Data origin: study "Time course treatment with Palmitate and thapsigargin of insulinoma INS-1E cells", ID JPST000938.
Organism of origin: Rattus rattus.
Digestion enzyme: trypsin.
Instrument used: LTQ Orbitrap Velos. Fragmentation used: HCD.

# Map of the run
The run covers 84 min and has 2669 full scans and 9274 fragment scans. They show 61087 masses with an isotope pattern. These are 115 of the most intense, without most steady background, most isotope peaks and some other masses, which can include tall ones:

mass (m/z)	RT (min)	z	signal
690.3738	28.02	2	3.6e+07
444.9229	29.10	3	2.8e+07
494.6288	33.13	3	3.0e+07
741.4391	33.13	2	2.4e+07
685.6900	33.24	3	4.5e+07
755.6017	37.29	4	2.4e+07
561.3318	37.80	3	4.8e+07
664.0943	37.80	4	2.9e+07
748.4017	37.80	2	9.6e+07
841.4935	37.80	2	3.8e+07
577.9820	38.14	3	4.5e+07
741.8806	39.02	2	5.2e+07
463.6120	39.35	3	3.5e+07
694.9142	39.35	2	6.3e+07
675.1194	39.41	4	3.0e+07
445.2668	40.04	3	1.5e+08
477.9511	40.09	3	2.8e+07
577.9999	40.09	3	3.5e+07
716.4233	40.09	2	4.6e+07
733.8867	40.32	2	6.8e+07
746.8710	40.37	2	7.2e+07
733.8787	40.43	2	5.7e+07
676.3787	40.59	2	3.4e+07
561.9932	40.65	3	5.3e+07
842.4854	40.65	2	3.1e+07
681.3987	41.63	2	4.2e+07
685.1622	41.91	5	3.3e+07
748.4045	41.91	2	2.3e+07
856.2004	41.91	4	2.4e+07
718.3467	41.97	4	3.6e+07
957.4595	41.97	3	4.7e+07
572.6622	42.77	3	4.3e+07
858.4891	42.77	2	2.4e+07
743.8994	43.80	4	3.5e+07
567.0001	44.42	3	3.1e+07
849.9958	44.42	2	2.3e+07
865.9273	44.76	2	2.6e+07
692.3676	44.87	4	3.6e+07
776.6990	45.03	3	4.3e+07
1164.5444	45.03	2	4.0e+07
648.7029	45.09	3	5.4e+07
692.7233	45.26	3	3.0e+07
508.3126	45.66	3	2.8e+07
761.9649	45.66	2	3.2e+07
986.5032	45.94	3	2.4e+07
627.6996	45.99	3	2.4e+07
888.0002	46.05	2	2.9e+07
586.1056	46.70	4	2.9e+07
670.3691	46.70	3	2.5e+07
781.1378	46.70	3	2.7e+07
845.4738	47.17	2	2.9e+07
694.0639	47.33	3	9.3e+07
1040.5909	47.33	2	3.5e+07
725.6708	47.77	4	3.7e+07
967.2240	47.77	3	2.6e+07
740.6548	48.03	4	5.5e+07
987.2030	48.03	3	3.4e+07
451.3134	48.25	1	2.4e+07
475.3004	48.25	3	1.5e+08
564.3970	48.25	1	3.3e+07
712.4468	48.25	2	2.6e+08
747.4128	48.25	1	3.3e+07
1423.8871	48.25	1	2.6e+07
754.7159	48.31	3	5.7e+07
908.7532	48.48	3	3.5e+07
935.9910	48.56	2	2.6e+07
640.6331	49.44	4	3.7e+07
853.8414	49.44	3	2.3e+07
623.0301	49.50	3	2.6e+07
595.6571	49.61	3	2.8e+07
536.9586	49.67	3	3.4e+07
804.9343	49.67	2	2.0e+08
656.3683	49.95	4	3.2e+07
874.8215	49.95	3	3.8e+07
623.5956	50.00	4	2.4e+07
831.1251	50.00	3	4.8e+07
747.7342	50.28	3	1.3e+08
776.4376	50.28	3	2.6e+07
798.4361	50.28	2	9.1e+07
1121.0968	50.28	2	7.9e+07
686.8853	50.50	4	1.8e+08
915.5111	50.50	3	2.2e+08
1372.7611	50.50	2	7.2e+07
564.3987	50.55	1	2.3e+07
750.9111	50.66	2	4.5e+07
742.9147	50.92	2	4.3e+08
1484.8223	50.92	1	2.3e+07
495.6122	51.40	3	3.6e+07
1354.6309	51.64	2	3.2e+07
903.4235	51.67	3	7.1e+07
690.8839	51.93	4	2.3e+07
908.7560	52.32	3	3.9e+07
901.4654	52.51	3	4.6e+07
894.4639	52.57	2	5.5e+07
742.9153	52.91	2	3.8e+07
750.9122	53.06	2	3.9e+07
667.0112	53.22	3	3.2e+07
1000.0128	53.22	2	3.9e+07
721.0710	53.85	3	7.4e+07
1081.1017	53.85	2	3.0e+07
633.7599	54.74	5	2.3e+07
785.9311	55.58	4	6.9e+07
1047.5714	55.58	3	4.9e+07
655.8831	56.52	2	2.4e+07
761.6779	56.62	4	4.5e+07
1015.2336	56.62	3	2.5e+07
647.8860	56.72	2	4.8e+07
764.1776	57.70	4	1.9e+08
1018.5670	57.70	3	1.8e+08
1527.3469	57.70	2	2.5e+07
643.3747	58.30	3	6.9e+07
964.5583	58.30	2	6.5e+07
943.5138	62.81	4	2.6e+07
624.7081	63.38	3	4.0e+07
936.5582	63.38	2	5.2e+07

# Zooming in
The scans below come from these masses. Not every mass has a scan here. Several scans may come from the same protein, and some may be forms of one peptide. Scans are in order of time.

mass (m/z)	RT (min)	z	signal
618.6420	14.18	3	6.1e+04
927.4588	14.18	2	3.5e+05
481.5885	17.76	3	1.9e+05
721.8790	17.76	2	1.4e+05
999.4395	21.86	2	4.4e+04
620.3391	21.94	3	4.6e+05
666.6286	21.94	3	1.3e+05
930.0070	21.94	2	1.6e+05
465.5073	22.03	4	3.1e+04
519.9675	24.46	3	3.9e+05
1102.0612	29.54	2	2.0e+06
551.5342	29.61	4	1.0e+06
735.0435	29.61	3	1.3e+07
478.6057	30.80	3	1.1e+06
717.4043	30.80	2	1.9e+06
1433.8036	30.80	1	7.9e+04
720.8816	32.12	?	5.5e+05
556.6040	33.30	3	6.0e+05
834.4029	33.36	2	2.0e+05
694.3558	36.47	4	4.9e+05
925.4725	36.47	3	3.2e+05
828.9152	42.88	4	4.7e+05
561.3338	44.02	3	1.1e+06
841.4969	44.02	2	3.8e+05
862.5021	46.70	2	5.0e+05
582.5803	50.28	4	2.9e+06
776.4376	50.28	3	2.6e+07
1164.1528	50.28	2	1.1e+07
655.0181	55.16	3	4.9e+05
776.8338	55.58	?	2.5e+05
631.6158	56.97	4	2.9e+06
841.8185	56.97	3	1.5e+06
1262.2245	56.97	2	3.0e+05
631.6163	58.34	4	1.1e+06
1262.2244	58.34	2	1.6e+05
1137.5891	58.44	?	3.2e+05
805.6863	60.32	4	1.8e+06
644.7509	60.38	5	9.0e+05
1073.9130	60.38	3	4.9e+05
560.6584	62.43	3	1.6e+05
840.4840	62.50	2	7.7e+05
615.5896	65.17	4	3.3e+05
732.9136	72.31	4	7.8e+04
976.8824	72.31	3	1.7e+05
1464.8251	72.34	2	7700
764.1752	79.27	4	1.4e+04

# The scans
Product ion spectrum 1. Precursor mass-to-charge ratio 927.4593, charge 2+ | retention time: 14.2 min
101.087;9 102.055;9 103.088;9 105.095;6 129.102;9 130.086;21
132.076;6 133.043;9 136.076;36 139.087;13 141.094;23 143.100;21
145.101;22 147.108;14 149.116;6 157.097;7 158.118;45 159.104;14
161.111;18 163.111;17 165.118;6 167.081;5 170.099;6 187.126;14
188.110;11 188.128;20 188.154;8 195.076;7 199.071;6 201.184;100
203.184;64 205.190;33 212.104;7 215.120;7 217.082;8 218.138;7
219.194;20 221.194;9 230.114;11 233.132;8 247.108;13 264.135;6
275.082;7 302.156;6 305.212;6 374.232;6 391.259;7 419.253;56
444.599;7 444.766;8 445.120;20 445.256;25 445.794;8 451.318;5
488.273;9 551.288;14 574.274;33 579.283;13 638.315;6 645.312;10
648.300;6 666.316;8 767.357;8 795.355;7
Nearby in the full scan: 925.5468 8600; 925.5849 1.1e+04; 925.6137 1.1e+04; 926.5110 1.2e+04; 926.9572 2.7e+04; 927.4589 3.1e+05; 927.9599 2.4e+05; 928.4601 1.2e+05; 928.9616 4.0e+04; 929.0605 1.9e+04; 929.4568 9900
Assignments: y(1) +K(itraq8) (451.318) | y(8)^2 (638.315) | b(1) +(itraq8)-N (419.253) | b(2) +C(cam) (579.283) | b(3) +S (666.316) | b(4) +E (795.355) | b(3)-H2O (648.300) | a(1) (391.259) | a(2) (551.288) | a(4) (767.357) | imm(E) (102.055) | imm(C(cam)) (133.043) | imm(Y) (136.076) | intact tag (305.212)
Rank 1: (itraq8)-NC(cam)SETQYESK(itraq8) (confidence 99%)

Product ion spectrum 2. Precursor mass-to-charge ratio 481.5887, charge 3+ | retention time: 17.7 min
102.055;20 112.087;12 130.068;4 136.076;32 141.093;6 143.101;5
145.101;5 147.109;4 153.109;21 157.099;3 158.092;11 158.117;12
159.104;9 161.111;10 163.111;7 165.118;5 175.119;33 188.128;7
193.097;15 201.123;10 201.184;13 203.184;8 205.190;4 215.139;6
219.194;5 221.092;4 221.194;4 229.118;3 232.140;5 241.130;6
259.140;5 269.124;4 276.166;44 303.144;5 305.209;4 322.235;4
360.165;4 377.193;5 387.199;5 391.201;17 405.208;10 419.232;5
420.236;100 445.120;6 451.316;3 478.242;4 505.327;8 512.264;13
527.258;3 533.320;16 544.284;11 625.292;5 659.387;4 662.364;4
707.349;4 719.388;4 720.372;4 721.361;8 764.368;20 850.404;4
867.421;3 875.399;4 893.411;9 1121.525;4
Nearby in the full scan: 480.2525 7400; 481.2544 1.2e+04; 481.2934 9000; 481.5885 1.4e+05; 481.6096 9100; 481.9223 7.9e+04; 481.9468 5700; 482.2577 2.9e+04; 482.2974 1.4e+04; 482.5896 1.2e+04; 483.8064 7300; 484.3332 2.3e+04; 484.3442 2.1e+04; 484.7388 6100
Assignments: y(1) +R (175.119) | y(2) +T (276.166) | y(3) +E (405.208) | y(6)^2 +GYR (391.201) | y(8)^2 +LE (512.264) | b(1) +(itraq8)-D (420.236) | b(2) +L (533.320) | b(3) +E (662.364) | b(4) +G (719.388) | y(1)-NH3 (158.092) | y(2)-NH3 (259.140) | y(3)-H2O (387.199) | y(4)-NH3 (544.284) | y(5)-NH3 (707.349) | y(6)-NH3 (764.368) | y(7)-NH3 (893.411) | a(2) (505.327) | GY-CO internal (193.097) | GY internal (221.092) | GYR internal (377.193) | imm(E) (102.055) | imm(R-NH3) (112.087) | imm(Y) (136.076) | intact tag (305.209)
Rank 1: (itraq8)-DLEGYRETR (confidence 99%)

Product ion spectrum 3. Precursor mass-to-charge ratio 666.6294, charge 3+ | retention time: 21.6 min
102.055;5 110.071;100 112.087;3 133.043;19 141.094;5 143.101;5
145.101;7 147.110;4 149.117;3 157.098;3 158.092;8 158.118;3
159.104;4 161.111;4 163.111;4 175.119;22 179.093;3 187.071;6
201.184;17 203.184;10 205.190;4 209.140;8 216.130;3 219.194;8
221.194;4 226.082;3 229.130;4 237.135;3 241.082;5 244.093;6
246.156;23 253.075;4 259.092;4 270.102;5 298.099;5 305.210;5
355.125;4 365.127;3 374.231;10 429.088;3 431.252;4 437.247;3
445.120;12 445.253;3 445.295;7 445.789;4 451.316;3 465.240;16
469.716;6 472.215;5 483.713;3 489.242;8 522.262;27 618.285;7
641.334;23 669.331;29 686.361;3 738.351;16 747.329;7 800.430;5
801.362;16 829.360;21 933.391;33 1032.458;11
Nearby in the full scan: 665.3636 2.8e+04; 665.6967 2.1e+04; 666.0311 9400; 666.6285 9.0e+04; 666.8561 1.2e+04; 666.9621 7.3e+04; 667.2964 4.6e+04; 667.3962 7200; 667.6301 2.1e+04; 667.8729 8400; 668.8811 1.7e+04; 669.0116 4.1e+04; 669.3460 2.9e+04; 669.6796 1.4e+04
Assignments: y(1) +R (175.119) | y(2) +A (246.156) | y(4) +NE (489.242) | y(5) +E (618.285) | y(6) +E (747.329) | y(8) +GE (933.391) | y(9) +V (1032.458) | b(1) +(itraq8)-C(cam) (465.240) | b(2) +G (522.262) | b(3) +F (669.331) | b(4) +C(cam) (829.360) | b(5)^2 +H (483.713) | y(1)-NH3 (158.092) | y(2)-NH3 (229.130) | y(4)-NH3 (472.215) | a(1) (437.247) | a(3) (641.334) | a(4) (801.362) | VG internal (157.098) | GE internal (187.071) | HV-CO internal (209.140) | EN-H2O internal (226.082) | HV internal (237.135) | EE-H2O internal (241.082) | EN internal (244.093) | EE internal (259.092) | C(cam)H-CO internal (270.102) | C(cam)H internal (298.099) | GFC(cam) internal (365.127) | imm(E) (102.055) | imm(H) (110.071) | imm(R-NH3) (112.087) | imm(C(cam)) (133.043) | intact tag (305.210)
Rank 1: (itraq8)-C(cam)GFC(cam)HVGEEENEAR (confidence 99%)

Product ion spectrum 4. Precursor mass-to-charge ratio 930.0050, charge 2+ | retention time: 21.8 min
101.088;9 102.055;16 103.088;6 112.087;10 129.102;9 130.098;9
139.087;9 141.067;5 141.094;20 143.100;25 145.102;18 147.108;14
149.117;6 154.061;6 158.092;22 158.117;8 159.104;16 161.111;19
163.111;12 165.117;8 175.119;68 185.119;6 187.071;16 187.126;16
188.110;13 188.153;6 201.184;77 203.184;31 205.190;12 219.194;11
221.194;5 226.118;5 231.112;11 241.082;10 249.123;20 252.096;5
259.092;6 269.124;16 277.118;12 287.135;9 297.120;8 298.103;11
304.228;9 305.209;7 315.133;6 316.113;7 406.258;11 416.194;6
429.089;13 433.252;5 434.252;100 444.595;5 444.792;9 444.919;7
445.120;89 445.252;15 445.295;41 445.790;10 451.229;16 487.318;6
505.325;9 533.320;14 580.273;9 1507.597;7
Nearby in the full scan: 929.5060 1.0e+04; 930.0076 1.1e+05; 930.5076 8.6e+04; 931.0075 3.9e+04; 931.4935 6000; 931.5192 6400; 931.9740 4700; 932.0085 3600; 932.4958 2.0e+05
Assignments: y(1) +R (175.119) | y(3) +FE (451.229) | y(4) +E (580.273) | b(1) +(itraq8)-E (434.252) | b(2) +V (533.320) | y(1)-NH3 (158.092) | y(2)-NH3 (287.135) | a(1) (406.258) | a(2) (505.325) | QGE-H2O internal (297.120) | GEE-H2O internal (298.103) | QGE internal (315.133) | GEE internal (316.113) | imm(E) (102.055) | imm(R-NH3) (112.087) | intact tag (305.209)
Rank 1: (itraq8)-EVK(itraq8)QGEEFER (confidence 99%)

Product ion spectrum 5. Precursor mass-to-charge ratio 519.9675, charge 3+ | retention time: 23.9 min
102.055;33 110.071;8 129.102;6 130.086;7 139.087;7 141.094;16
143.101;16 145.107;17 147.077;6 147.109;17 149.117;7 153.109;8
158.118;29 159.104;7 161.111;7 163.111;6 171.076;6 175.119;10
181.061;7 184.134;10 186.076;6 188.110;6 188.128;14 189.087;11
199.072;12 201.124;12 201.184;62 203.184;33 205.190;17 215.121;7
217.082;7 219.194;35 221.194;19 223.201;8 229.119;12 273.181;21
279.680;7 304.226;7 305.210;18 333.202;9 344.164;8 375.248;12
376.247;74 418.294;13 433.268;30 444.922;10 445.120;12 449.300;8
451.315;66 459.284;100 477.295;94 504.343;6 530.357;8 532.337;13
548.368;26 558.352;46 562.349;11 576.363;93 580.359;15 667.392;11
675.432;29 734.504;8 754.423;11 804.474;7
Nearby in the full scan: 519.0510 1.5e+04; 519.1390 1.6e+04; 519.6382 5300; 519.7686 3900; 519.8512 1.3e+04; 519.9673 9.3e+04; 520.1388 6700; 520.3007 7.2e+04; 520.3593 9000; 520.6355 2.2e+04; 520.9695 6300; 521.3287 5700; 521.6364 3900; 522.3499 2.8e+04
Assignments: y(1) +K(itraq8) (451.315) | y(2) +E (580.359) | y(3) +S (667.392) | y(4) +S (754.423) | b(1) +(itraq8)-A (376.247) | b(2) +T (477.295) | b(3) +V (576.363) | b(4) +V (675.432) | b(5) +E (804.474) | y(2)-H2O (562.349) | b(2)-H2O (459.284) | b(3)-H2O (558.352) | a(2) (449.300) | a(3) (548.368) | ES-CO internal (189.087) | ES-H2O internal (199.072) | TV internal (201.124) | ES internal (217.082) | VE internal (229.119) | imm(E) (102.055) | intact tag (305.210)
Rank 1: (itraq8)-ATVVESSEK(itraq8) (confidence 99%)

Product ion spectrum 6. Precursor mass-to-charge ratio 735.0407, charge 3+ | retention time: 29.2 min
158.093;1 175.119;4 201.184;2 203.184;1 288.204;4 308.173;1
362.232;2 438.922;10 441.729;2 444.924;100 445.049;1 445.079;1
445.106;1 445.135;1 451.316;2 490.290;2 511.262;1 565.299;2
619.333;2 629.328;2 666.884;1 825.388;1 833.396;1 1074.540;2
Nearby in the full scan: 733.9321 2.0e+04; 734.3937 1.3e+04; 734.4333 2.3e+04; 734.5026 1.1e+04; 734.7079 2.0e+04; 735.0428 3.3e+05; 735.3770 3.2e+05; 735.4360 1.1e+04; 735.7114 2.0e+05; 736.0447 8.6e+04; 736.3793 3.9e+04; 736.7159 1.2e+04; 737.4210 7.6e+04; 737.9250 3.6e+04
Assignments: y(1) +R (175.119) | y(2) +L (288.204) | y(6) (833.396) | y(8) +QL (1074.540) | b(1) +(itraq8)-G (362.232) | b(2) +Q (490.290) | b(3) +E (619.333) | b(8)^2 (565.299) | b(9)^2 +Q (629.328) | y(1)-NH3 (158.093)
Rank 1: (itraq8)-GQEPARADQLC(cam)QQELR (confidence 90%)

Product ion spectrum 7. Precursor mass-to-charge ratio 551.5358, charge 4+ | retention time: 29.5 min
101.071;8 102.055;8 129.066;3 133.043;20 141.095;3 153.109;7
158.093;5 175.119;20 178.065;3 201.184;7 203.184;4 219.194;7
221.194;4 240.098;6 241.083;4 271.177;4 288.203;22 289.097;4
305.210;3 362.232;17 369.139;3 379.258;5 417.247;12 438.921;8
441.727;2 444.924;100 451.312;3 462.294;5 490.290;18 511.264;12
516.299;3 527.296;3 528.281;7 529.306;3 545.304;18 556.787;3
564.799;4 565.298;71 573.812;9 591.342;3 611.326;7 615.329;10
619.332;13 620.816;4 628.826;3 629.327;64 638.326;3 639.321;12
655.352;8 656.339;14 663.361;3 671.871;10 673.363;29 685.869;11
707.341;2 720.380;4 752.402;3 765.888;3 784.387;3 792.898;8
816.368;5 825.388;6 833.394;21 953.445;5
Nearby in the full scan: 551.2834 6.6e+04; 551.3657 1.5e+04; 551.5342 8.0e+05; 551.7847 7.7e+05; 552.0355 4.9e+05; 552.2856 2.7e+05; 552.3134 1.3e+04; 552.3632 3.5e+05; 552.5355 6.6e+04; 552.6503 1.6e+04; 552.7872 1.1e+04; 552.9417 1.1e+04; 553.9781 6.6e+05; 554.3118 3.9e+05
The same neutral mass as scan 6, in a different charge state and at about the same time. Shared peaks include scan 6's b(1), b(2), b(3), b(8)^2, b(9)^2, y(1), y(2) and y(6).
Assignments: y(1) +R (175.119) | y(2) +L (288.203) | y(3) +E (417.247) | y(4) +Q (545.304) | y(5) +Q (673.363) | y(6) +C(cam) (833.394) | y(13)^2 (792.898) | b(1) +(itraq8)-G (362.232) | b(2) +Q (490.290) | b(3) +E (619.332) | b(8)^2 (565.298) | b(9)^2 +Q (629.327) | b(10)^2 +L (685.869) | b(11)^2 +C(cam) (765.888) | y(1)-NH3 (158.093) | y(2)-NH3 (271.177) | y(4)-H2O (527.296) | y(4)-NH3 (528.281) | y(5)-H2O (655.352) | y(5)-NH3 (656.339) | y(6)-NH3 (816.368) | y(13)-NH3^2 (784.387) | b(8)-NH3^2 (556.787) | b(9)-NH3^2 (620.816) | a(2) (462.294) | a(3) (591.342) | C(cam)Q internal (289.097) | PARAD internal (511.264) | PARADQ internal (639.321) | imm(Q) (101.071) | imm(E) (102.055) | imm(C(cam)) (133.043) | intact tag (305.210)
Rank 1: (itraq8)-GQEPARADQLC(cam)QQELR (confidence 99%)

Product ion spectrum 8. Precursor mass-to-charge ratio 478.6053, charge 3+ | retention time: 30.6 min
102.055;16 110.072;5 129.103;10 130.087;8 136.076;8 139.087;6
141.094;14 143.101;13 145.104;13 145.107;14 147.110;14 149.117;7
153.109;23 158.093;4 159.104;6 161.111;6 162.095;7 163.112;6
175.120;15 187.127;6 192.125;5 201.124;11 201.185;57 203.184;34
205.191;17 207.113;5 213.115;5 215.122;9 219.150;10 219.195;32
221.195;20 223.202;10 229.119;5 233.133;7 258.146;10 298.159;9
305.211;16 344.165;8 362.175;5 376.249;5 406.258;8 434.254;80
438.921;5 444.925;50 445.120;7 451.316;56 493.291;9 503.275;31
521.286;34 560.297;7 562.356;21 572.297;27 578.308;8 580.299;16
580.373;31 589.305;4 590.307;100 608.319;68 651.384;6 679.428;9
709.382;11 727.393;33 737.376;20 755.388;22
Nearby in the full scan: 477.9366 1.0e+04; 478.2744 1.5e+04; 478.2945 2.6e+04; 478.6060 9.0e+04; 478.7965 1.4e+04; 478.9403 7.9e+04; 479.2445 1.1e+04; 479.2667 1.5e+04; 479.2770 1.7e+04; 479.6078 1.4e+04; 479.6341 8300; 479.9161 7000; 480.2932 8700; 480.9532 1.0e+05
Assignments: y(1) +K(itraq8) (451.316) | y(3) +VE (679.428) | b(1) +(itraq8)-E (434.254) | b(2) +S (521.286) | b(3) +S (608.319) | b(4) +F (755.388) | y(2)-H2O (562.356) | b(2)-H2O (503.275) | b(3)-H2O (590.307) | b(4)-H2O (737.376) | a(1) (406.258) | a(2) (493.291) | a(4) (727.393) | VE-CO internal (201.124) | VE internal (229.119) | imm(E) (102.055) | intact tag (305.211)
Rank 1: (itraq8)-ESSFVEK(itraq8) (confidence 99%)

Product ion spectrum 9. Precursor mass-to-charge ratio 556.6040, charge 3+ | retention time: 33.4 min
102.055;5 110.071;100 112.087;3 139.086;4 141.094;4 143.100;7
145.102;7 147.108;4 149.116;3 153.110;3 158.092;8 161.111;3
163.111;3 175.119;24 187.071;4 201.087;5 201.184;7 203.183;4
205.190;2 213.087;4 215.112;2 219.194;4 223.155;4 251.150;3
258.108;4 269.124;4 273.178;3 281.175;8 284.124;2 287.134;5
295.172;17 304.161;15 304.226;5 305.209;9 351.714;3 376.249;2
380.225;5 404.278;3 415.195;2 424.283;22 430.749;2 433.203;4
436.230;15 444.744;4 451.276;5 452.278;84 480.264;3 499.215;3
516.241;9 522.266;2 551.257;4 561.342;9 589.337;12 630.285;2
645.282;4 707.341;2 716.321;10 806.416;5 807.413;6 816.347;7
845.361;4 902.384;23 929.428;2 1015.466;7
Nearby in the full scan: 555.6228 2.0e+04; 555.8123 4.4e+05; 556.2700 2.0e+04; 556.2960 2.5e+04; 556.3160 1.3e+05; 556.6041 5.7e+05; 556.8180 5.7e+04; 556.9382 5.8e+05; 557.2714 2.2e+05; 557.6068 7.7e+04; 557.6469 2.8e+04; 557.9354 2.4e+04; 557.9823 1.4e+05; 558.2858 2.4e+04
Assignments: y(1) +R (175.119) | y(2) +E (304.161) | y(3) +E (433.203) | b(1) +(itraq8)-F (452.278) | b(2) +H (589.337) | b(2)^2 (295.172) | b(3)^2 +L (351.714) | b(4)^2 +G (380.225) | b(5)^2 +E (444.744) | b(6)^2 +A (480.264) | y(1)-NH3 (158.092) | y(2)-NH3 (287.134) | y(3)-H2O (415.195) | y(4)-CH4SO (516.241) | y(5)-CH4SO (645.282) | y(6)-CH4SO (716.321) | y(7)-CH4SO (845.361) | y(8)-CH4SO (902.384) | y(9)-CH4SO (1015.466) | a(1) (424.283) | a(2) (561.342) | GE internal (187.071) | EA internal (201.087) | HL-CO internal (223.155) | HL internal (251.150) | GEA internal (258.108) | imm(E) (102.055) | imm(H) (110.071) | imm(R-NH3) (112.087) | intact tag (305.209)
Rank 1: (itraq8)-FHLGEAEM(ox)EER (confidence 99%)

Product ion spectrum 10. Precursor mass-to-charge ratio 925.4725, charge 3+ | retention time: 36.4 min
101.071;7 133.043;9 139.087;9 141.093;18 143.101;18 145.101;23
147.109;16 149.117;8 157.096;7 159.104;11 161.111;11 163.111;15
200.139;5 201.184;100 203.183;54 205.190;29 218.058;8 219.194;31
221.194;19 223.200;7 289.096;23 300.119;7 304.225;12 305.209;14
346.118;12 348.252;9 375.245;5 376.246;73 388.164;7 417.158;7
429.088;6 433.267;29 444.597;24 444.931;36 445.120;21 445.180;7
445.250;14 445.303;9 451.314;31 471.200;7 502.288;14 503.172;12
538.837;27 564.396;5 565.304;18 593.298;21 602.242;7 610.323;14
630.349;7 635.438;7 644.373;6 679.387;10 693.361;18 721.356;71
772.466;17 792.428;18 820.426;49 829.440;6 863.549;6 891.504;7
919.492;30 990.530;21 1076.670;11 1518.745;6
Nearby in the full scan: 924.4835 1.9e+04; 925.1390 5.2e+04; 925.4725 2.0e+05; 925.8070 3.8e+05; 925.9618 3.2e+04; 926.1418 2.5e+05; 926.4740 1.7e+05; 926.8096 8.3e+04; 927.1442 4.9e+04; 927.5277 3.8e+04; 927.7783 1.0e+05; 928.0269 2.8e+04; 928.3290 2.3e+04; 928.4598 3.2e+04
Assignments: y(1) +K(itraq8) (451.314) | y(2) +I (564.396) | y(3) +A (635.438) | y(5) +VE (863.549) | y(7) +GR (1076.670) | y(7)^2 (538.837) | b(1) +(itraq8)-A (376.246) | b(2) +G (433.267) | b(3) +C(cam) (593.298) | b(4) +Q (721.356) | b(5) +V (820.426) | b(6) +V (919.492) | b(7) +A (990.530) | a(1) (348.252) | a(3) (565.304) | a(4) (693.361) | a(5) (792.428) | a(6) (891.504) | PSD internal (300.119) | GC(cam)Q internal (346.118) | C(cam)QV internal (388.164) | GC(cam)QV internal (445.180) | imm(Q) (101.071) | imm(C(cam)) (133.043) | intact tag (305.209)
Rank 1: (itraq8)-AGC(cam)QVVAPSDM(ox)M(ox)DGRVEAIK(itraq8) (confidence 99%)

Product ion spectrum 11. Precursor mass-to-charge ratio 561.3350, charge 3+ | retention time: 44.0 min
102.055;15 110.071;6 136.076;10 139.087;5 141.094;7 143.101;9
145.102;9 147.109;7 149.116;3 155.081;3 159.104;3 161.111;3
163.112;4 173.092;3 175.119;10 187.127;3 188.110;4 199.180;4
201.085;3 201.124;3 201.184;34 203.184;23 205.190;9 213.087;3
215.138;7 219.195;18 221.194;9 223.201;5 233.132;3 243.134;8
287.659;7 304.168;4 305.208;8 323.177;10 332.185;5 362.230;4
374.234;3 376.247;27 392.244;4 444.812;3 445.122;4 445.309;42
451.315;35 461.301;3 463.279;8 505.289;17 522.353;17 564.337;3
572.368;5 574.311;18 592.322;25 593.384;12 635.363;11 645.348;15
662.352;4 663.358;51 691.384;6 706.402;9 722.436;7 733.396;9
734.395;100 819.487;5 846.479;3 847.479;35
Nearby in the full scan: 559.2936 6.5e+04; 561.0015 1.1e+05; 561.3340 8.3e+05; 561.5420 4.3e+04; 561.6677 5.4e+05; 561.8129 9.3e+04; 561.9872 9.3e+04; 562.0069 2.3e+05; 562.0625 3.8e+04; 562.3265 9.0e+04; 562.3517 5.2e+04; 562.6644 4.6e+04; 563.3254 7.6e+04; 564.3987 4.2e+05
Assignments: y(1) +K(itraq8) (451.315) | y(2) +A (522.353) | y(3) +A (593.384) | y(4) +E (722.436) | b(1) +(itraq8)-A (376.247) | b(2) +E (505.289) | b(3) +S (592.322) | b(4) +A (663.358) | b(5) +A (734.395) | b(6) +L (847.479) | b(3)-H2O (574.311) | b(4)-H2O (645.348) | a(4) (635.363) | a(5) (706.402) | a(6) (819.487) | EA-CO internal (173.092) | EA internal (201.085) | IE-CO internal (215.138) | IE internal (243.134) | imm(E) (102.055) | intact tag (305.208)
Rank 1: (itraq8)-AESAALIEAAK(itraq8) (confidence 99%)

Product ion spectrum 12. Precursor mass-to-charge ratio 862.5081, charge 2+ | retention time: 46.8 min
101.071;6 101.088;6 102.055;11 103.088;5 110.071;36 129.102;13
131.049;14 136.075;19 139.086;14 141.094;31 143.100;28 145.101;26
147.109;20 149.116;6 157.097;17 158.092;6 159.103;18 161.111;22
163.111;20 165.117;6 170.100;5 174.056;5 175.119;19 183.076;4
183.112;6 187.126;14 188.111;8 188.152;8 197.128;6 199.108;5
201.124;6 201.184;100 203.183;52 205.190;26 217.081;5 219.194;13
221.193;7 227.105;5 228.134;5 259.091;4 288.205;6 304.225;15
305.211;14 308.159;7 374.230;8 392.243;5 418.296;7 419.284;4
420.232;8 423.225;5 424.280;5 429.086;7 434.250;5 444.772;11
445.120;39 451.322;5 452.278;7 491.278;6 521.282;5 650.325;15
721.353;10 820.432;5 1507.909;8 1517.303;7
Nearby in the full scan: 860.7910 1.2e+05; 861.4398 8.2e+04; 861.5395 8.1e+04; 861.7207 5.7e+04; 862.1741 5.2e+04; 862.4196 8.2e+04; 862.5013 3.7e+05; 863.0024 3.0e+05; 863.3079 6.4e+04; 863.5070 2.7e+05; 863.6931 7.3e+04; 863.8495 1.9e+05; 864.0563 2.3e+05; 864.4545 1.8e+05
Assignments: y(7) (721.353) | b(1) +(itraq8)-L (418.296) | imm(E) (102.055) | intact tag (305.211)
Rank 1: (itraq8)-LVIIFIVM(ox)GGRGE (confidence 60%)

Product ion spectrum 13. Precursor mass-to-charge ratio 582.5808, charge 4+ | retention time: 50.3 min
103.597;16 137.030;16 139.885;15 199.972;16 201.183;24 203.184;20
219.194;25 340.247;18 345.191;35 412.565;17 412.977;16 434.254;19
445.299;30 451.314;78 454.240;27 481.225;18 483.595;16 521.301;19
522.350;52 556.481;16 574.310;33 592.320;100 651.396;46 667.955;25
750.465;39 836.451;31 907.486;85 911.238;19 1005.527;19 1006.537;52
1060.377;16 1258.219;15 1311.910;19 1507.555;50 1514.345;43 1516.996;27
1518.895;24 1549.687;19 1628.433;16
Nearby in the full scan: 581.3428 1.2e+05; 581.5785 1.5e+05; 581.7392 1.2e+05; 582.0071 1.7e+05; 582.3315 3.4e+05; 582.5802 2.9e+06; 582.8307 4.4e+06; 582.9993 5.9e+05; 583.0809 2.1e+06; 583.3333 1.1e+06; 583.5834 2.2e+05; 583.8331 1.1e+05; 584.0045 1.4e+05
Assignments: y(1) +K(itraq8) (451.314) | y(2) +A (522.350) | y(3) +E (651.396) | y(4) +V (750.465) | b(1) +(itraq8)-E (434.254) | b(2) +S (521.301) | b(3) +A (592.320) | b(5) +PF (836.451) | b(6) +A (907.486) | b(7) +V (1006.537) | b(3)-H2O (574.310)
Rank 1: (itraq8)-ESAPFAVIGSNTVVEAK(itraq8) (confidence 99%)

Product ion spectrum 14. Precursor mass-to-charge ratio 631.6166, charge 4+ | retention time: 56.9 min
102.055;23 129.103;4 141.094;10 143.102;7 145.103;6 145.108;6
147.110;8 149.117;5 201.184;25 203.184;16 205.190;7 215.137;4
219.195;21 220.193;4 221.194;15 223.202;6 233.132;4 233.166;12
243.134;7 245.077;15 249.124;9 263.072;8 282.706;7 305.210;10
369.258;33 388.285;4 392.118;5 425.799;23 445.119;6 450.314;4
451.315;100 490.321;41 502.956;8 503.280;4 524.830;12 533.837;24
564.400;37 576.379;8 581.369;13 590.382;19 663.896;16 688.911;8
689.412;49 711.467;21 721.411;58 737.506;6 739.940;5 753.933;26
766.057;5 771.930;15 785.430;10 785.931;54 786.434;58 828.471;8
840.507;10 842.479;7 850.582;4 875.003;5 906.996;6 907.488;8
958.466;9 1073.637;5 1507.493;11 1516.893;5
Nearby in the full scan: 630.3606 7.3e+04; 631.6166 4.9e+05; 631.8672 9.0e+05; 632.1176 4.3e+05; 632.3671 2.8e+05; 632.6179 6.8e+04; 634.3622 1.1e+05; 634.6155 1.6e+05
Assignments: y(1) +K(itraq8) (451.315) | y(2) +L (564.400) | y(2)^2 (282.706) | y(3) +F (711.467) | y(4) +E (840.507) | b(1) +(itraq8)-K(itraq8) (737.506) | b(1)^2 (369.258) | b(2) +I (850.582) | b(2)^2 (425.799) | b(3)^2 +E (490.321) | b(4)^2 +S (533.837) | b(5)^2 +L (590.382) | b(6)^2 +M(ox) (663.896) | b(7)^2 +D (721.411) | b(8)^2 +E (785.931) | b(9)^2 +I (842.479) | b(10)^2 +E (906.996) | b(4)-H2O^2 (524.830) | b(5)-H2O^2 (581.369) | IE-CO internal (215.137) | IE internal (243.134) | DE internal (245.077) | M(ox)D internal (263.072) | IEFL internal (503.280) | imm(E) (102.055) | intact tag (305.210) | b(8)^2+i (786.434) | b(10)^2+i (907.488)
Rank 1: (itraq8)-K(itraq8)IESLM(ox)DEIEFLK(itraq8) (confidence 99%)

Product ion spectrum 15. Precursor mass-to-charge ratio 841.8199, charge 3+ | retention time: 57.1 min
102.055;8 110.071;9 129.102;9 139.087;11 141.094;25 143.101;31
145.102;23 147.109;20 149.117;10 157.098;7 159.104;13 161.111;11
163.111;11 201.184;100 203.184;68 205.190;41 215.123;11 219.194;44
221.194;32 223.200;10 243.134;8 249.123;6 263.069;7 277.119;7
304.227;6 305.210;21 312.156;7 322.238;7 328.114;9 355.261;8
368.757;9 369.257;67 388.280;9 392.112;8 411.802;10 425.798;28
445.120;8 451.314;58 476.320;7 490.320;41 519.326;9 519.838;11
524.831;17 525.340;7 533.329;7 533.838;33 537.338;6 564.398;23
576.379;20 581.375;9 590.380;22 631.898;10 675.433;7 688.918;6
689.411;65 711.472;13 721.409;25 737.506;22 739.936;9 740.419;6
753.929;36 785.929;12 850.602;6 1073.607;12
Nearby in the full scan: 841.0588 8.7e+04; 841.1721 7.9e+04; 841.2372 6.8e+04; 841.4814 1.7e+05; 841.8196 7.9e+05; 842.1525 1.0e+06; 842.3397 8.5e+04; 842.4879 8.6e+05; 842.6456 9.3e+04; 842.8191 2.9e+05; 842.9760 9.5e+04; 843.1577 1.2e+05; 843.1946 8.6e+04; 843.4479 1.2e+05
Same neutral mass as scan 14, in a different charge state and at about the same time. The peaks in common include that scan's b(3)^2, b(4)^2, b(5)^2, b(7)^2, b(8)^2, y(1), y(2) and y(3).
Assignments: y(1) +K(itraq8) (451.314) | y(2) +L (564.398) | y(3) +F (711.472) | b(1) +(itraq8)-K(itraq8) (737.506) | b(1)^2 (369.257) | b(2) +I (850.602) | b(2)^2 (425.798) | b(3)^2 +E (490.320) | b(4)^2 +S (533.838) | b(5)^2 +L (590.380) | b(7)^2 +M(ox)D (721.409) | b(8)^2 +E (785.929) | b(4)-H2O^2 (524.831) | b(5)-H2O^2 (581.375) | M(ox)DE internal (392.112) | imm(E) (102.055) | intact tag (305.210) | b(4)-H2O^2+i (525.340)
Rank 1: (itraq8)-K(itraq8)IESLM(ox)DEIEFLK(itraq8) (confidence 99%)

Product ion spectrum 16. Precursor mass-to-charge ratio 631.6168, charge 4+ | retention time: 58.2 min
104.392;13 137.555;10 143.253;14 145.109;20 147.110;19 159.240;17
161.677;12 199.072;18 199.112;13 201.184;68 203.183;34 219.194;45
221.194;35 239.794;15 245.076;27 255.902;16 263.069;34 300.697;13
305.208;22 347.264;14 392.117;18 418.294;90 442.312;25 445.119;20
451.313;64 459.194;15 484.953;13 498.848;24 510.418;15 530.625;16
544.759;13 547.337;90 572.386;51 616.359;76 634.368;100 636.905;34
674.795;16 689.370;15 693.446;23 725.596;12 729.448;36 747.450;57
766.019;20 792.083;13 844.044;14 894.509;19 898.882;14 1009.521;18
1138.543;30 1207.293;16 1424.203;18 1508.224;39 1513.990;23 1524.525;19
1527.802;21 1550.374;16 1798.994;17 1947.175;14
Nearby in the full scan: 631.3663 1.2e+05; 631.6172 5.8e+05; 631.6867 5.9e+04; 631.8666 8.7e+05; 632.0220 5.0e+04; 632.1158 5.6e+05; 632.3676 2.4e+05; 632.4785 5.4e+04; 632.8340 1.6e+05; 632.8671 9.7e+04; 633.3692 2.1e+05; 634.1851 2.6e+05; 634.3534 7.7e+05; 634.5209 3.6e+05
Assignments: y(1) +K(itraq8) (451.313) | y(2)^2 +K(itraq8) (442.312) | y(3)^2 +L (498.848) | y(4)^2 +F (572.386) | y(5)^2 +E (636.905) | y(6)^2 +I (693.446) | b(1) +(itraq8)-I (418.294) | b(2) +E (547.337) | b(3) +S (634.368) | b(4) +L (747.450) | b(6) +M(ox)D (1009.521) | b(7) +E (1138.543) | b(3)-H2O (616.359) | b(4)-H2O (729.448) | DE internal (245.076) | M(ox)D internal (263.069) | intact tag (305.208)
Rank 1: (itraq8)-IESLM(ox)DEIEFLK(itraq8)K(itraq8) (confidence 99%)

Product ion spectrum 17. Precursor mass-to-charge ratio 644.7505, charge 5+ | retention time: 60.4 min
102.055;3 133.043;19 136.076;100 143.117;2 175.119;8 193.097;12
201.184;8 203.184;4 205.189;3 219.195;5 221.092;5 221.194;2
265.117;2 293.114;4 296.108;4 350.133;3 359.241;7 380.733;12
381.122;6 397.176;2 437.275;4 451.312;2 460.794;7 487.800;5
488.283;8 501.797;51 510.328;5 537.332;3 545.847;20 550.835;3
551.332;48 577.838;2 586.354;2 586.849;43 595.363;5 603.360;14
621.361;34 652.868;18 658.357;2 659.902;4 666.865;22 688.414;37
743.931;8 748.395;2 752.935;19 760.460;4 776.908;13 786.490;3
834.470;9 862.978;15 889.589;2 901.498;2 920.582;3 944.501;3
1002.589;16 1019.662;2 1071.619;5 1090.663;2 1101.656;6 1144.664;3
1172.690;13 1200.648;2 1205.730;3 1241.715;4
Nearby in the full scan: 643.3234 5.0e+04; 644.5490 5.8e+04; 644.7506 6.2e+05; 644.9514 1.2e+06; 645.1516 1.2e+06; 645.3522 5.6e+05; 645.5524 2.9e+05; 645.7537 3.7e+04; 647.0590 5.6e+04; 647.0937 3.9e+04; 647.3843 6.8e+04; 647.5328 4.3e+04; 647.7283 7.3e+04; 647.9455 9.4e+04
Assignments: y(1) +R (175.119) | y(3) +AL (359.241) | y(4) +E (488.283) | y(5) +K(itraq8) (920.582) | y(5)^2 (460.794) | y(6)^2 +V (510.328) | y(7)^2 +A (545.847) | y(8)^2 +D (603.360) | y(9)^2 +I (659.902) | y(10)^2 +G (688.414) | y(11)^2 +E (752.935) | y(12)^2 +Y (834.470) | y(13)^2 +G (862.978) | y(14)^2 +Y (944.501) | b(4) (760.460) | b(4)^2 (380.733) | b(5)^2 +I (437.275) | b(6) +E (1002.589) | b(6)^2 (501.797) | b(7) +V (1101.656) | b(7)^2 (551.332) | b(8) +A (1172.690) | b(8)^2 (586.849) | b(9)^2 +C(cam) (666.865) | b(10)^2 +Y (748.395) | b(11)^2 +G (776.908) | y(7)-NH3^2 (537.332) | y(11)-H2O^2 (743.931) | b(9)-NH3^2 (658.357) | YG-CO internal (193.097) | YG internal (221.092) | YE-CO internal (265.117) | YE internal (293.114) | GYE internal (350.133) | C(cam)YG internal (381.122) | imm(E) (102.055) | imm(C(cam)) (133.043) | imm(Y) (136.076)
Rank 1: (itraq8)-IRADIEVAC(cam)YGYEGIDAVK(itraq8)EALR (confidence 99%)

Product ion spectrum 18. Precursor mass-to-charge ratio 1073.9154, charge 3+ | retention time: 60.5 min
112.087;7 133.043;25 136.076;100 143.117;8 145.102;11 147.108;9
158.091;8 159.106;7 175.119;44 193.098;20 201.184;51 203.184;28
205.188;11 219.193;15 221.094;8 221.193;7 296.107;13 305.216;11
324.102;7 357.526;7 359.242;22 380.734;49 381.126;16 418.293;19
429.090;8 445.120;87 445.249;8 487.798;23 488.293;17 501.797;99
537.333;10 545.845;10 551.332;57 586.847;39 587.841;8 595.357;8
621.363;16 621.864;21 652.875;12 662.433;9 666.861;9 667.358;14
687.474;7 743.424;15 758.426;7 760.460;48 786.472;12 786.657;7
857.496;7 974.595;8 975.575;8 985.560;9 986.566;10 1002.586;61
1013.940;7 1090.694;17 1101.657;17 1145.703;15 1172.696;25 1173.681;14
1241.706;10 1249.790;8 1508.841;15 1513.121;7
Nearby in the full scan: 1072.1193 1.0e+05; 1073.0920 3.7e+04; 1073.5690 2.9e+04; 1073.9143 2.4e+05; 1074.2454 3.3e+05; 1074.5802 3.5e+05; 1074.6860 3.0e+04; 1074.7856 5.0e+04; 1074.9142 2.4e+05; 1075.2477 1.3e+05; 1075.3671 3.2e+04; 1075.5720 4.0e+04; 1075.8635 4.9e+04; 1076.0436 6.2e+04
The same neutral mass as scan 17, in a different charge state and at about the same time. Recurring here: scan 17's b(7), b(7)^2, b(8), b(8)^2, b(9)^2, y(1), y(3) and y(7)^2.
Assignments: y(1) +R (175.119) | y(3) +AL (359.242) | y(7) (1090.694) | y(7)^2 (545.845) | b(1) +(itraq8)-I (418.293) | b(4) +RAD (760.460) | b(4)^2 (380.734) | b(6) +IE (1002.586) | b(6)^2 (501.797) | b(7) +V (1101.657) | b(7)^2 (551.332) | b(8) +A (1172.696) | b(8)^2 (586.847) | b(9)^2 +C(cam) (666.861) | y(1)-NH3 (158.091) | y(7)-NH3^2 (537.333) | b(4)-NH3 (743.424) | b(6)-NH3 (985.560) | a(6) (974.595) | YG-CO internal (193.098) | YG internal (221.094) | C(cam)Y-CO internal (296.107) | C(cam)Y internal (324.102) | C(cam)YG internal (381.126) | imm(R-NH3) (112.087) | imm(C(cam)) (133.043) | imm(Y) (136.076) | intact tag (305.216) | b(6)-NH3+i (986.566) | b(8)+i (1173.681)
Rank 1: (itraq8)-IRADIEVAC(cam)YGYEGIDAVK(itraq8)EALR (confidence 90%)

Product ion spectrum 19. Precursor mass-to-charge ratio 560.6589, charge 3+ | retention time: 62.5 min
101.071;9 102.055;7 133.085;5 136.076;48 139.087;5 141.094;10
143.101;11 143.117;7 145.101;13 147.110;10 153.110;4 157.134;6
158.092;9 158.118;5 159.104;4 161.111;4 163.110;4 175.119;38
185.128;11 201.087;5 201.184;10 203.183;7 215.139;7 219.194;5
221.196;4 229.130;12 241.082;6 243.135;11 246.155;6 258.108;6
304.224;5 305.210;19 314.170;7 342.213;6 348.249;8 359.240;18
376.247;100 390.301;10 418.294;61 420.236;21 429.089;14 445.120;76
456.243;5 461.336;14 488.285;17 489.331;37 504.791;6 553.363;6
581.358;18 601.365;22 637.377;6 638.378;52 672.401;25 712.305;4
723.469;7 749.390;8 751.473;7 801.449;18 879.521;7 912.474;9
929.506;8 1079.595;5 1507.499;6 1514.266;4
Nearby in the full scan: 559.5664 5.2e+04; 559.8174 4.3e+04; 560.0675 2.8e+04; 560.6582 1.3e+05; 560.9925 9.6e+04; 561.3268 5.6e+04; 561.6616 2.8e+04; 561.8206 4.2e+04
Assignments: y(1) +R (175.119) | y(2) +A (246.155) | y(3) +I (359.240) | y(4) +E (488.285) | y(5) +L (601.365) | y(6) +A (672.401) | y(7) +E (801.449) | y(8) +Q (929.506) | b(1) +(itraq8)-L (418.294) | b(2) +Y (581.358) | b(3) +G (638.378) | b(4) +L (751.473) | b(5) +Q (879.521) | b(7) +EA (1079.595) | y(1)-NH3 (158.092) | y(2)-NH3 (229.130) | y(3)-NH3 (342.213) | y(8)-NH3 (912.474) | y(8)-H2O^2 (456.243) | a(1) (390.301) | a(2) (553.363) | a(4) (723.469) | AL-CO internal (157.134) | AL internal (185.128) | EA internal (201.087) | LE-CO internal (215.139) | LE internal (243.135) | QE internal (258.108) | EAL internal (314.170) | imm(Q) (101.071) | imm(E) (102.055) | imm(Y) (136.076) | intact tag (305.210)
Rank 1: (itraq8)-LYGLQEALEIAR (confidence 99%)

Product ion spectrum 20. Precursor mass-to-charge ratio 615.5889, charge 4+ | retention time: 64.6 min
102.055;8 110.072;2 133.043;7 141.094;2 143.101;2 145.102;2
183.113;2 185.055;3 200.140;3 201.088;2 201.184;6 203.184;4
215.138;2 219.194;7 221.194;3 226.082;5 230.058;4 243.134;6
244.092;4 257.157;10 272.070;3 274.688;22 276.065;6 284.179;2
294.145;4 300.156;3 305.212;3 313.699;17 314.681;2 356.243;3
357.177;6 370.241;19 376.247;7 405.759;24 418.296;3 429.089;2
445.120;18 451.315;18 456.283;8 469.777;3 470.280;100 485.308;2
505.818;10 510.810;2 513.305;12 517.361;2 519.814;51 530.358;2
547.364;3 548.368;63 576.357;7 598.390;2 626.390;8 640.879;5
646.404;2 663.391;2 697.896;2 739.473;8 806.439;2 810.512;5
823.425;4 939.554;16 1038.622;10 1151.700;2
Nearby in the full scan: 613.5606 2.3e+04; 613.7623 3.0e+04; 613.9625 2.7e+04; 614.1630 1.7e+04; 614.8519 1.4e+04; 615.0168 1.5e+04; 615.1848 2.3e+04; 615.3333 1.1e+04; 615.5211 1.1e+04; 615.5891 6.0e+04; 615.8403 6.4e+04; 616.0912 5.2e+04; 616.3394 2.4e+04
Assignments: y(1) +K(itraq8) (451.315) | y(2) +P (548.368) | y(2)^2 (274.688) | y(3) +D (663.391) | y(4) +C(cam) (823.425) | b(1) +(itraq8)-A (376.247) | b(2) +H (513.305) | b(2)^2 (257.157) | b(3) +L (626.390) | b(3)^2 (313.699) | b(4) +L (739.473) | b(4)^2 (370.241) | b(5) +A (810.512) | b(5)^2 (405.759) | b(6) +E (939.554) | b(6)^2 (470.280) | b(7) +V (1038.622) | b(7)^2 (519.814) | b(8) +I (1151.700) | b(8)^2 (576.357) | b(9)^2 +E (640.879) | b(10)^2 +N (697.896) | y(2)-H2O (530.358) | b(7)-H2O^2 (510.810) | a(2) (485.308) | a(3) (598.390) | AE internal (201.088) | IE-CO internal (215.138) | EN-H2O internal (226.082) | IE internal (243.134) | EN internal (244.092) | C(cam)D internal (276.065) | AEV internal (300.156) | IEN internal (357.177) | imm(E) (102.055) | imm(H) (110.072) | imm(C(cam)) (133.043) | intact tag (305.212)
Rank 1: (itraq8)-AHLLAEVIENLEC(cam)DPK(itraq8) (confidence 99%)

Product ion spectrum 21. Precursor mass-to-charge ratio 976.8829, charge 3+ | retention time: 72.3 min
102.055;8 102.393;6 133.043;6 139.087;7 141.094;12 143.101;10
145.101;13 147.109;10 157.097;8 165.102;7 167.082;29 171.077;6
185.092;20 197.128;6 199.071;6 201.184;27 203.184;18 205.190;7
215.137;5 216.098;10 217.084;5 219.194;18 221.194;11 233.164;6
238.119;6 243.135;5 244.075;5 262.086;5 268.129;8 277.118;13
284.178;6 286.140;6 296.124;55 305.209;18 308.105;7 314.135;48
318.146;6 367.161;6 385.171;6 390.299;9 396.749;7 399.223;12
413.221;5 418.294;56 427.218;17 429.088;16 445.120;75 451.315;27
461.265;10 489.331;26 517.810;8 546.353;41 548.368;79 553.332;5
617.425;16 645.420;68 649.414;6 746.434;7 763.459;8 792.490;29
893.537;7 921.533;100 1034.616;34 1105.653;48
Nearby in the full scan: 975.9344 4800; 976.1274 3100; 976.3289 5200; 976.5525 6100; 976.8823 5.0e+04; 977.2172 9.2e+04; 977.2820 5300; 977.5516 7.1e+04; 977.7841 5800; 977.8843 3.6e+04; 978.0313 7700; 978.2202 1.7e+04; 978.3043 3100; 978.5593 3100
Assignments: y(1) +K(itraq8) (451.315) | y(2) +P (548.368) | y(3) +T (649.414) | y(4) +N (763.459) | b(1) +(itraq8)-I (418.294) | b(2) +A (489.331) | b(3) +G (546.353) | b(4) +V (645.420) | b(5) +F (792.490) | b(6) +E (921.533) | b(7) +I (1034.616) | b(8) +A (1105.653) | y(4)-NH3 (746.434) | a(1) (390.299) | a(4) (617.425) | a(6) (893.537) | GV internal (157.097) | PS-H2O internal (167.082) | PS internal (185.092) | TL-H2O internal (197.128) | SE-H2O internal (199.071) | TL internal (215.137) | NT internal (216.098) | SE internal (217.084) | EI internal (243.135) | C(cam)T-H2O internal (244.075) | C(cam)T internal (262.086) | FE internal (277.118) | PSE-H2O internal (296.124) | FC(cam) internal (308.105) | PSE internal (314.135) | APSE internal (385.171) | PSEI internal (427.218) | imm(E) (102.055) | imm(C(cam)) (133.043) | intact tag (305.209)
Rank 1: (itraq8)-IAGVFEIAPSEILFC(cam)TLNTPK(itraq8) (confidence 99%)

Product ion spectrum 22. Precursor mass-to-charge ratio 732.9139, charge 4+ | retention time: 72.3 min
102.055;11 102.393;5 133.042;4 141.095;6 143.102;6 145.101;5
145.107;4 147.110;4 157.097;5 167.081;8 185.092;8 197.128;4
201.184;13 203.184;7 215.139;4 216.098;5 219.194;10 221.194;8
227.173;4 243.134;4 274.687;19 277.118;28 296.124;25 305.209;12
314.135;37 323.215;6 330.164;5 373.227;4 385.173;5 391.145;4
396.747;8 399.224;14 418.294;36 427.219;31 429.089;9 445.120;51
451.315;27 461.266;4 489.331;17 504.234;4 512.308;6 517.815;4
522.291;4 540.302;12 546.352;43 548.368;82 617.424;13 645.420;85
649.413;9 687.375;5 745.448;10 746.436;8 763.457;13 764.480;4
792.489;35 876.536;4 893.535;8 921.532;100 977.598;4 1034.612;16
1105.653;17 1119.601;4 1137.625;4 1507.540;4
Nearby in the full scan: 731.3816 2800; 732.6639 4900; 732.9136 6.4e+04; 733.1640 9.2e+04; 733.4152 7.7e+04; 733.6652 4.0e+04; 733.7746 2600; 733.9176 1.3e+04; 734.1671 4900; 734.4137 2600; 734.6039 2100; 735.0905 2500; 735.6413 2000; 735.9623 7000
Same neutral mass as scan 21, in a different charge state and at about the same time. Recurring here: scan 21's b(5), b(6), b(7), b(8), y(1), y(2), y(3) and y(4).
Assignments: y(1) +K(itraq8) (451.315) | y(2) +P (548.368) | y(2)^2 (274.687) | y(3) +T (649.413) | y(4) +N (763.457) | y(5) +L (876.536) | y(6) +T (977.598) | y(7) +C(cam) (1137.625) | b(1) +(itraq8)-I (418.294) | b(2) +A (489.331) | b(3) +G (546.352) | b(4) +V (645.420) | b(5) +F (792.489) | b(6) +E (921.532) | b(7) +I (1034.612) | b(8) +A (1105.653) | y(4)-H2O (745.448) | y(4)-NH3 (746.436) | y(4)-H2O^2 (373.227) | y(7)-H2O (1119.601) | a(4) (617.424) | a(6) (893.535) | GV internal (157.097) | PS-H2O internal (167.081) | PS internal (185.092) | TL-H2O internal (197.128) | TL internal (215.139) | NT internal (216.098) | IL internal (227.173) | EI internal (243.134) | FE internal (277.118) | PSE-H2O internal (296.124) | PSE internal (314.135) | SEI internal (330.164) | APSE internal (385.173) | PSEI internal (427.219) | PSEIL internal (540.302) | PSEILF internal (687.375) | imm(E) (102.055) | imm(C(cam)) (133.042) | intact tag (305.209)
Rank 1: (itraq8)-IAGVFEIAPSEILFC(cam)TLNTPK(itraq8) (confidence 99%)

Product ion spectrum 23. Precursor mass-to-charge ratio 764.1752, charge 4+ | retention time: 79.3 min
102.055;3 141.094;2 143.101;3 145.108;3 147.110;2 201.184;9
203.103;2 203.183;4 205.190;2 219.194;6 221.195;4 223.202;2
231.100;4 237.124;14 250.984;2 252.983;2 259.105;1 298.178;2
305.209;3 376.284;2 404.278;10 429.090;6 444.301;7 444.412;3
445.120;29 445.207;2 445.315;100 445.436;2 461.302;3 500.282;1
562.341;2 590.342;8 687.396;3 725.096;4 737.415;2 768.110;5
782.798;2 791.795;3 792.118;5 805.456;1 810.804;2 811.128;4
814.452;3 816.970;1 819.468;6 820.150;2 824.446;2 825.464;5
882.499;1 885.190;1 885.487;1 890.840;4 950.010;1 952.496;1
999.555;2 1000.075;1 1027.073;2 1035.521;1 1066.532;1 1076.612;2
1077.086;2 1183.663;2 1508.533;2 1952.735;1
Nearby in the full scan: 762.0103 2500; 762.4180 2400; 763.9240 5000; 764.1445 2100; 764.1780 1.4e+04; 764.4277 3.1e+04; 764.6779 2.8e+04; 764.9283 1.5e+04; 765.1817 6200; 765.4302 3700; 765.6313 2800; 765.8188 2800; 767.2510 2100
Assignments: y(2) +FA (237.124) | b(1) +(itraq8)-V (404.278) | b(2) +G (461.302) | b(3) +E (590.342) | b(4) +F (737.415) | b(5) +S (824.446) | b(7) +GA (952.496) | b(8) +N (1066.532) | b(10)^2 +K(itraq8)E (814.452) | b(11)^3 +K(itraq8) (687.396) | b(12)^3 +L (725.096) | b(13)^3 +E (768.110) | b(14)^3 +A (791.795) | b(15)^3 +T (825.464) | b(10)-H2O^2 (805.456) | a(1) (376.284) | a(3) (562.341) | imm(E) (102.055) | intact tag (305.209) | b(14)^3+i (792.118)
Rank 1: (itraq8)-VGEFSGANK(itraq8)EK(itraq8)LEATITEFA (confidence 98%)

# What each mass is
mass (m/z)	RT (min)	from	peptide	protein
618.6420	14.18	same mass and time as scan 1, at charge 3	(itraq8)-NC(cam)SETQYESK(itraq8)	Ywhag
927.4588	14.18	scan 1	(itraq8)-NC(cam)SETQYESK(itraq8)	Ywhag
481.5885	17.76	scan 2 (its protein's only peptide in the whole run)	(itraq8)-DLEGYRETR	Naa15 (rests on one peptide)
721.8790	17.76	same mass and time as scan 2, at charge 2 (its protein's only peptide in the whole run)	(itraq8)-DLEGYRETR	Naa15 (rests on one peptide)
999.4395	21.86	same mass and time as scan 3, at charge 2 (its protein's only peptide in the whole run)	(itraq8)-C(cam)GFC(cam)HVGEEENEAR	Phf6 (rests on one peptide)
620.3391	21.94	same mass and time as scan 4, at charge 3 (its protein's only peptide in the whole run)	(itraq8)-EVK(itraq8)QGEEFER	Ak1 (rests on one peptide)
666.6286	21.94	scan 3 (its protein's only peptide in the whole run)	(itraq8)-C(cam)GFC(cam)HVGEEENEAR	Phf6 (rests on one peptide)
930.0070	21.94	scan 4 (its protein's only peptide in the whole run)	(itraq8)-EVK(itraq8)QGEEFER	Ak1 (rests on one peptide)
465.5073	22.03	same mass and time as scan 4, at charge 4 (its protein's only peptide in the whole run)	(itraq8)-EVK(itraq8)QGEEFER	Ak1 (rests on one peptide)
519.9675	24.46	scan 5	(itraq8)-ATVVESSEK(itraq8)	Ywhag
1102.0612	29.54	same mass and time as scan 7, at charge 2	(itraq8)-GQEPARADQLC(cam)QQELR	Prph
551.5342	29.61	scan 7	(itraq8)-GQEPARADQLC(cam)QQELR	Prph
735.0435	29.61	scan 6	(itraq8)-GQEPARADQLC(cam)QQELR	Prph
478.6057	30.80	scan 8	(itraq8)-ESSFVEK(itraq8)	Por
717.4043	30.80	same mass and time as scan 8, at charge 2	(itraq8)-ESSFVEK(itraq8)	Por
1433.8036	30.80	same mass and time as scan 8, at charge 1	(itraq8)-ESSFVEK(itraq8)	Por
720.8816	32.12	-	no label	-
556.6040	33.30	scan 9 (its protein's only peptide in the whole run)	(itraq8)-FHLGEAEM(ox)EER	RCG52346, isoform CRA_b (A6K128) (rests on one peptide)
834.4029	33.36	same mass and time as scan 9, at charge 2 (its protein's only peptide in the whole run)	(itraq8)-FHLGEAEM(ox)EER	RCG52346, isoform CRA_b (A6K128) (rests on one peptide)
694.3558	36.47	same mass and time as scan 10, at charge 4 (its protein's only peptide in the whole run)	(itraq8)-AGC(cam)QVVAPSDM(ox)M(ox)DGRVEAIK(itraq8)	Alad (rests on one peptide)
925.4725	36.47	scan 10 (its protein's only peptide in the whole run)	(itraq8)-AGC(cam)QVVAPSDM(ox)M(ox)DGRVEAIK(itraq8)	Alad (rests on one peptide)
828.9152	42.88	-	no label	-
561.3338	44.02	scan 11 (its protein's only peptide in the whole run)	(itraq8)-AESAALIEAAK(itraq8)	Cnot10 (rests on one peptide)
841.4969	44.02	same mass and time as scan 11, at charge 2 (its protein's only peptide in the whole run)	(itraq8)-AESAALIEAAK(itraq8)	Cnot10 (rests on one peptide)
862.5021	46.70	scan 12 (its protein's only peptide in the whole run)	(itraq8)-LVIIFIVM(ox)GGRGE (uncertain)	TRPM8 channel associated factor 2C (A0ABK0L8Z2), if the peptide is right (rests on one peptide)
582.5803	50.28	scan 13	(itraq8)-ESAPFAVIGSNTVVEAK(itraq8)	Septin5
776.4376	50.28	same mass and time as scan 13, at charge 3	(itraq8)-ESAPFAVIGSNTVVEAK(itraq8)	Septin5
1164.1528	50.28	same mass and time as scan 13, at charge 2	(itraq8)-ESAPFAVIGSNTVVEAK(itraq8)	Septin5
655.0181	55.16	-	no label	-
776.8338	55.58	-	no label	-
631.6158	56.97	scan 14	(itraq8)-K(itraq8)IESLM(ox)DEIEFLK(itraq8)	Prph
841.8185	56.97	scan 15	(itraq8)-K(itraq8)IESLM(ox)DEIEFLK(itraq8)	Prph
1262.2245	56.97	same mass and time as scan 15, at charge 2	(itraq8)-K(itraq8)IESLM(ox)DEIEFLK(itraq8)	Prph
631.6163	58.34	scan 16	(itraq8)-IESLM(ox)DEIEFLK(itraq8)K(itraq8)	Prph
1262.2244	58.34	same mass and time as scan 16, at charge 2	(itraq8)-IESLM(ox)DEIEFLK(itraq8)K(itraq8)	Prph
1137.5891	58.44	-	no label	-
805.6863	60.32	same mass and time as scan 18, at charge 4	(itraq8)-IRADIEVAC(cam)YGYEGIDAVK(itraq8)EALR	Eif2s1
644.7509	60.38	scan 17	(itraq8)-IRADIEVAC(cam)YGYEGIDAVK(itraq8)EALR	Eif2s1
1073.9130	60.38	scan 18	(itraq8)-IRADIEVAC(cam)YGYEGIDAVK(itraq8)EALR	Eif2s1
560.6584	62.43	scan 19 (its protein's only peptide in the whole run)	(itraq8)-LYGLQEALEIAR	Tcf20 (rests on one peptide)
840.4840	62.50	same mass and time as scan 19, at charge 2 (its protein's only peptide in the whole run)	(itraq8)-LYGLQEALEIAR	Tcf20 (rests on one peptide)
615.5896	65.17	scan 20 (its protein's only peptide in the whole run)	(itraq8)-AHLLAEVIENLEC(cam)DPK(itraq8)	Dcps (rests on one peptide)
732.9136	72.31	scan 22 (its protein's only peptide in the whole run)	(itraq8)-IAGVFEIAPSEILFC(cam)TLNTPK(itraq8)	Gipc2 (rests on one peptide)
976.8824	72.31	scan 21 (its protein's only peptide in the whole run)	(itraq8)-IAGVFEIAPSEILFC(cam)TLNTPK(itraq8)	Gipc2 (rests on one peptide)
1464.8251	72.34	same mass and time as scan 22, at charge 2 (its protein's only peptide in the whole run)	(itraq8)-IAGVFEIAPSEILFC(cam)TLNTPK(itraq8)	Gipc2 (rests on one peptide)
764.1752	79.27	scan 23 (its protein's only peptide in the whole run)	(itraq8)-VGEFSGANK(itraq8)EK(itraq8)LEATITEFA	Txn (rests on one peptide)

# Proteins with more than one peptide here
- Scans 1 and 5: 2 peptides of 14-3-3 protein gamma (Ywhag, P61983, Rattus norvegicus). These scans cover residues 111-120 and 144-152 of its 247 residues.
- Scans 6, 7, 14, 15 and 16: 3 peptides of Peripherin (Prph, P21807, Rattus norvegicus). These scans cover residues 131-146 and 214-227 of its 468 residues.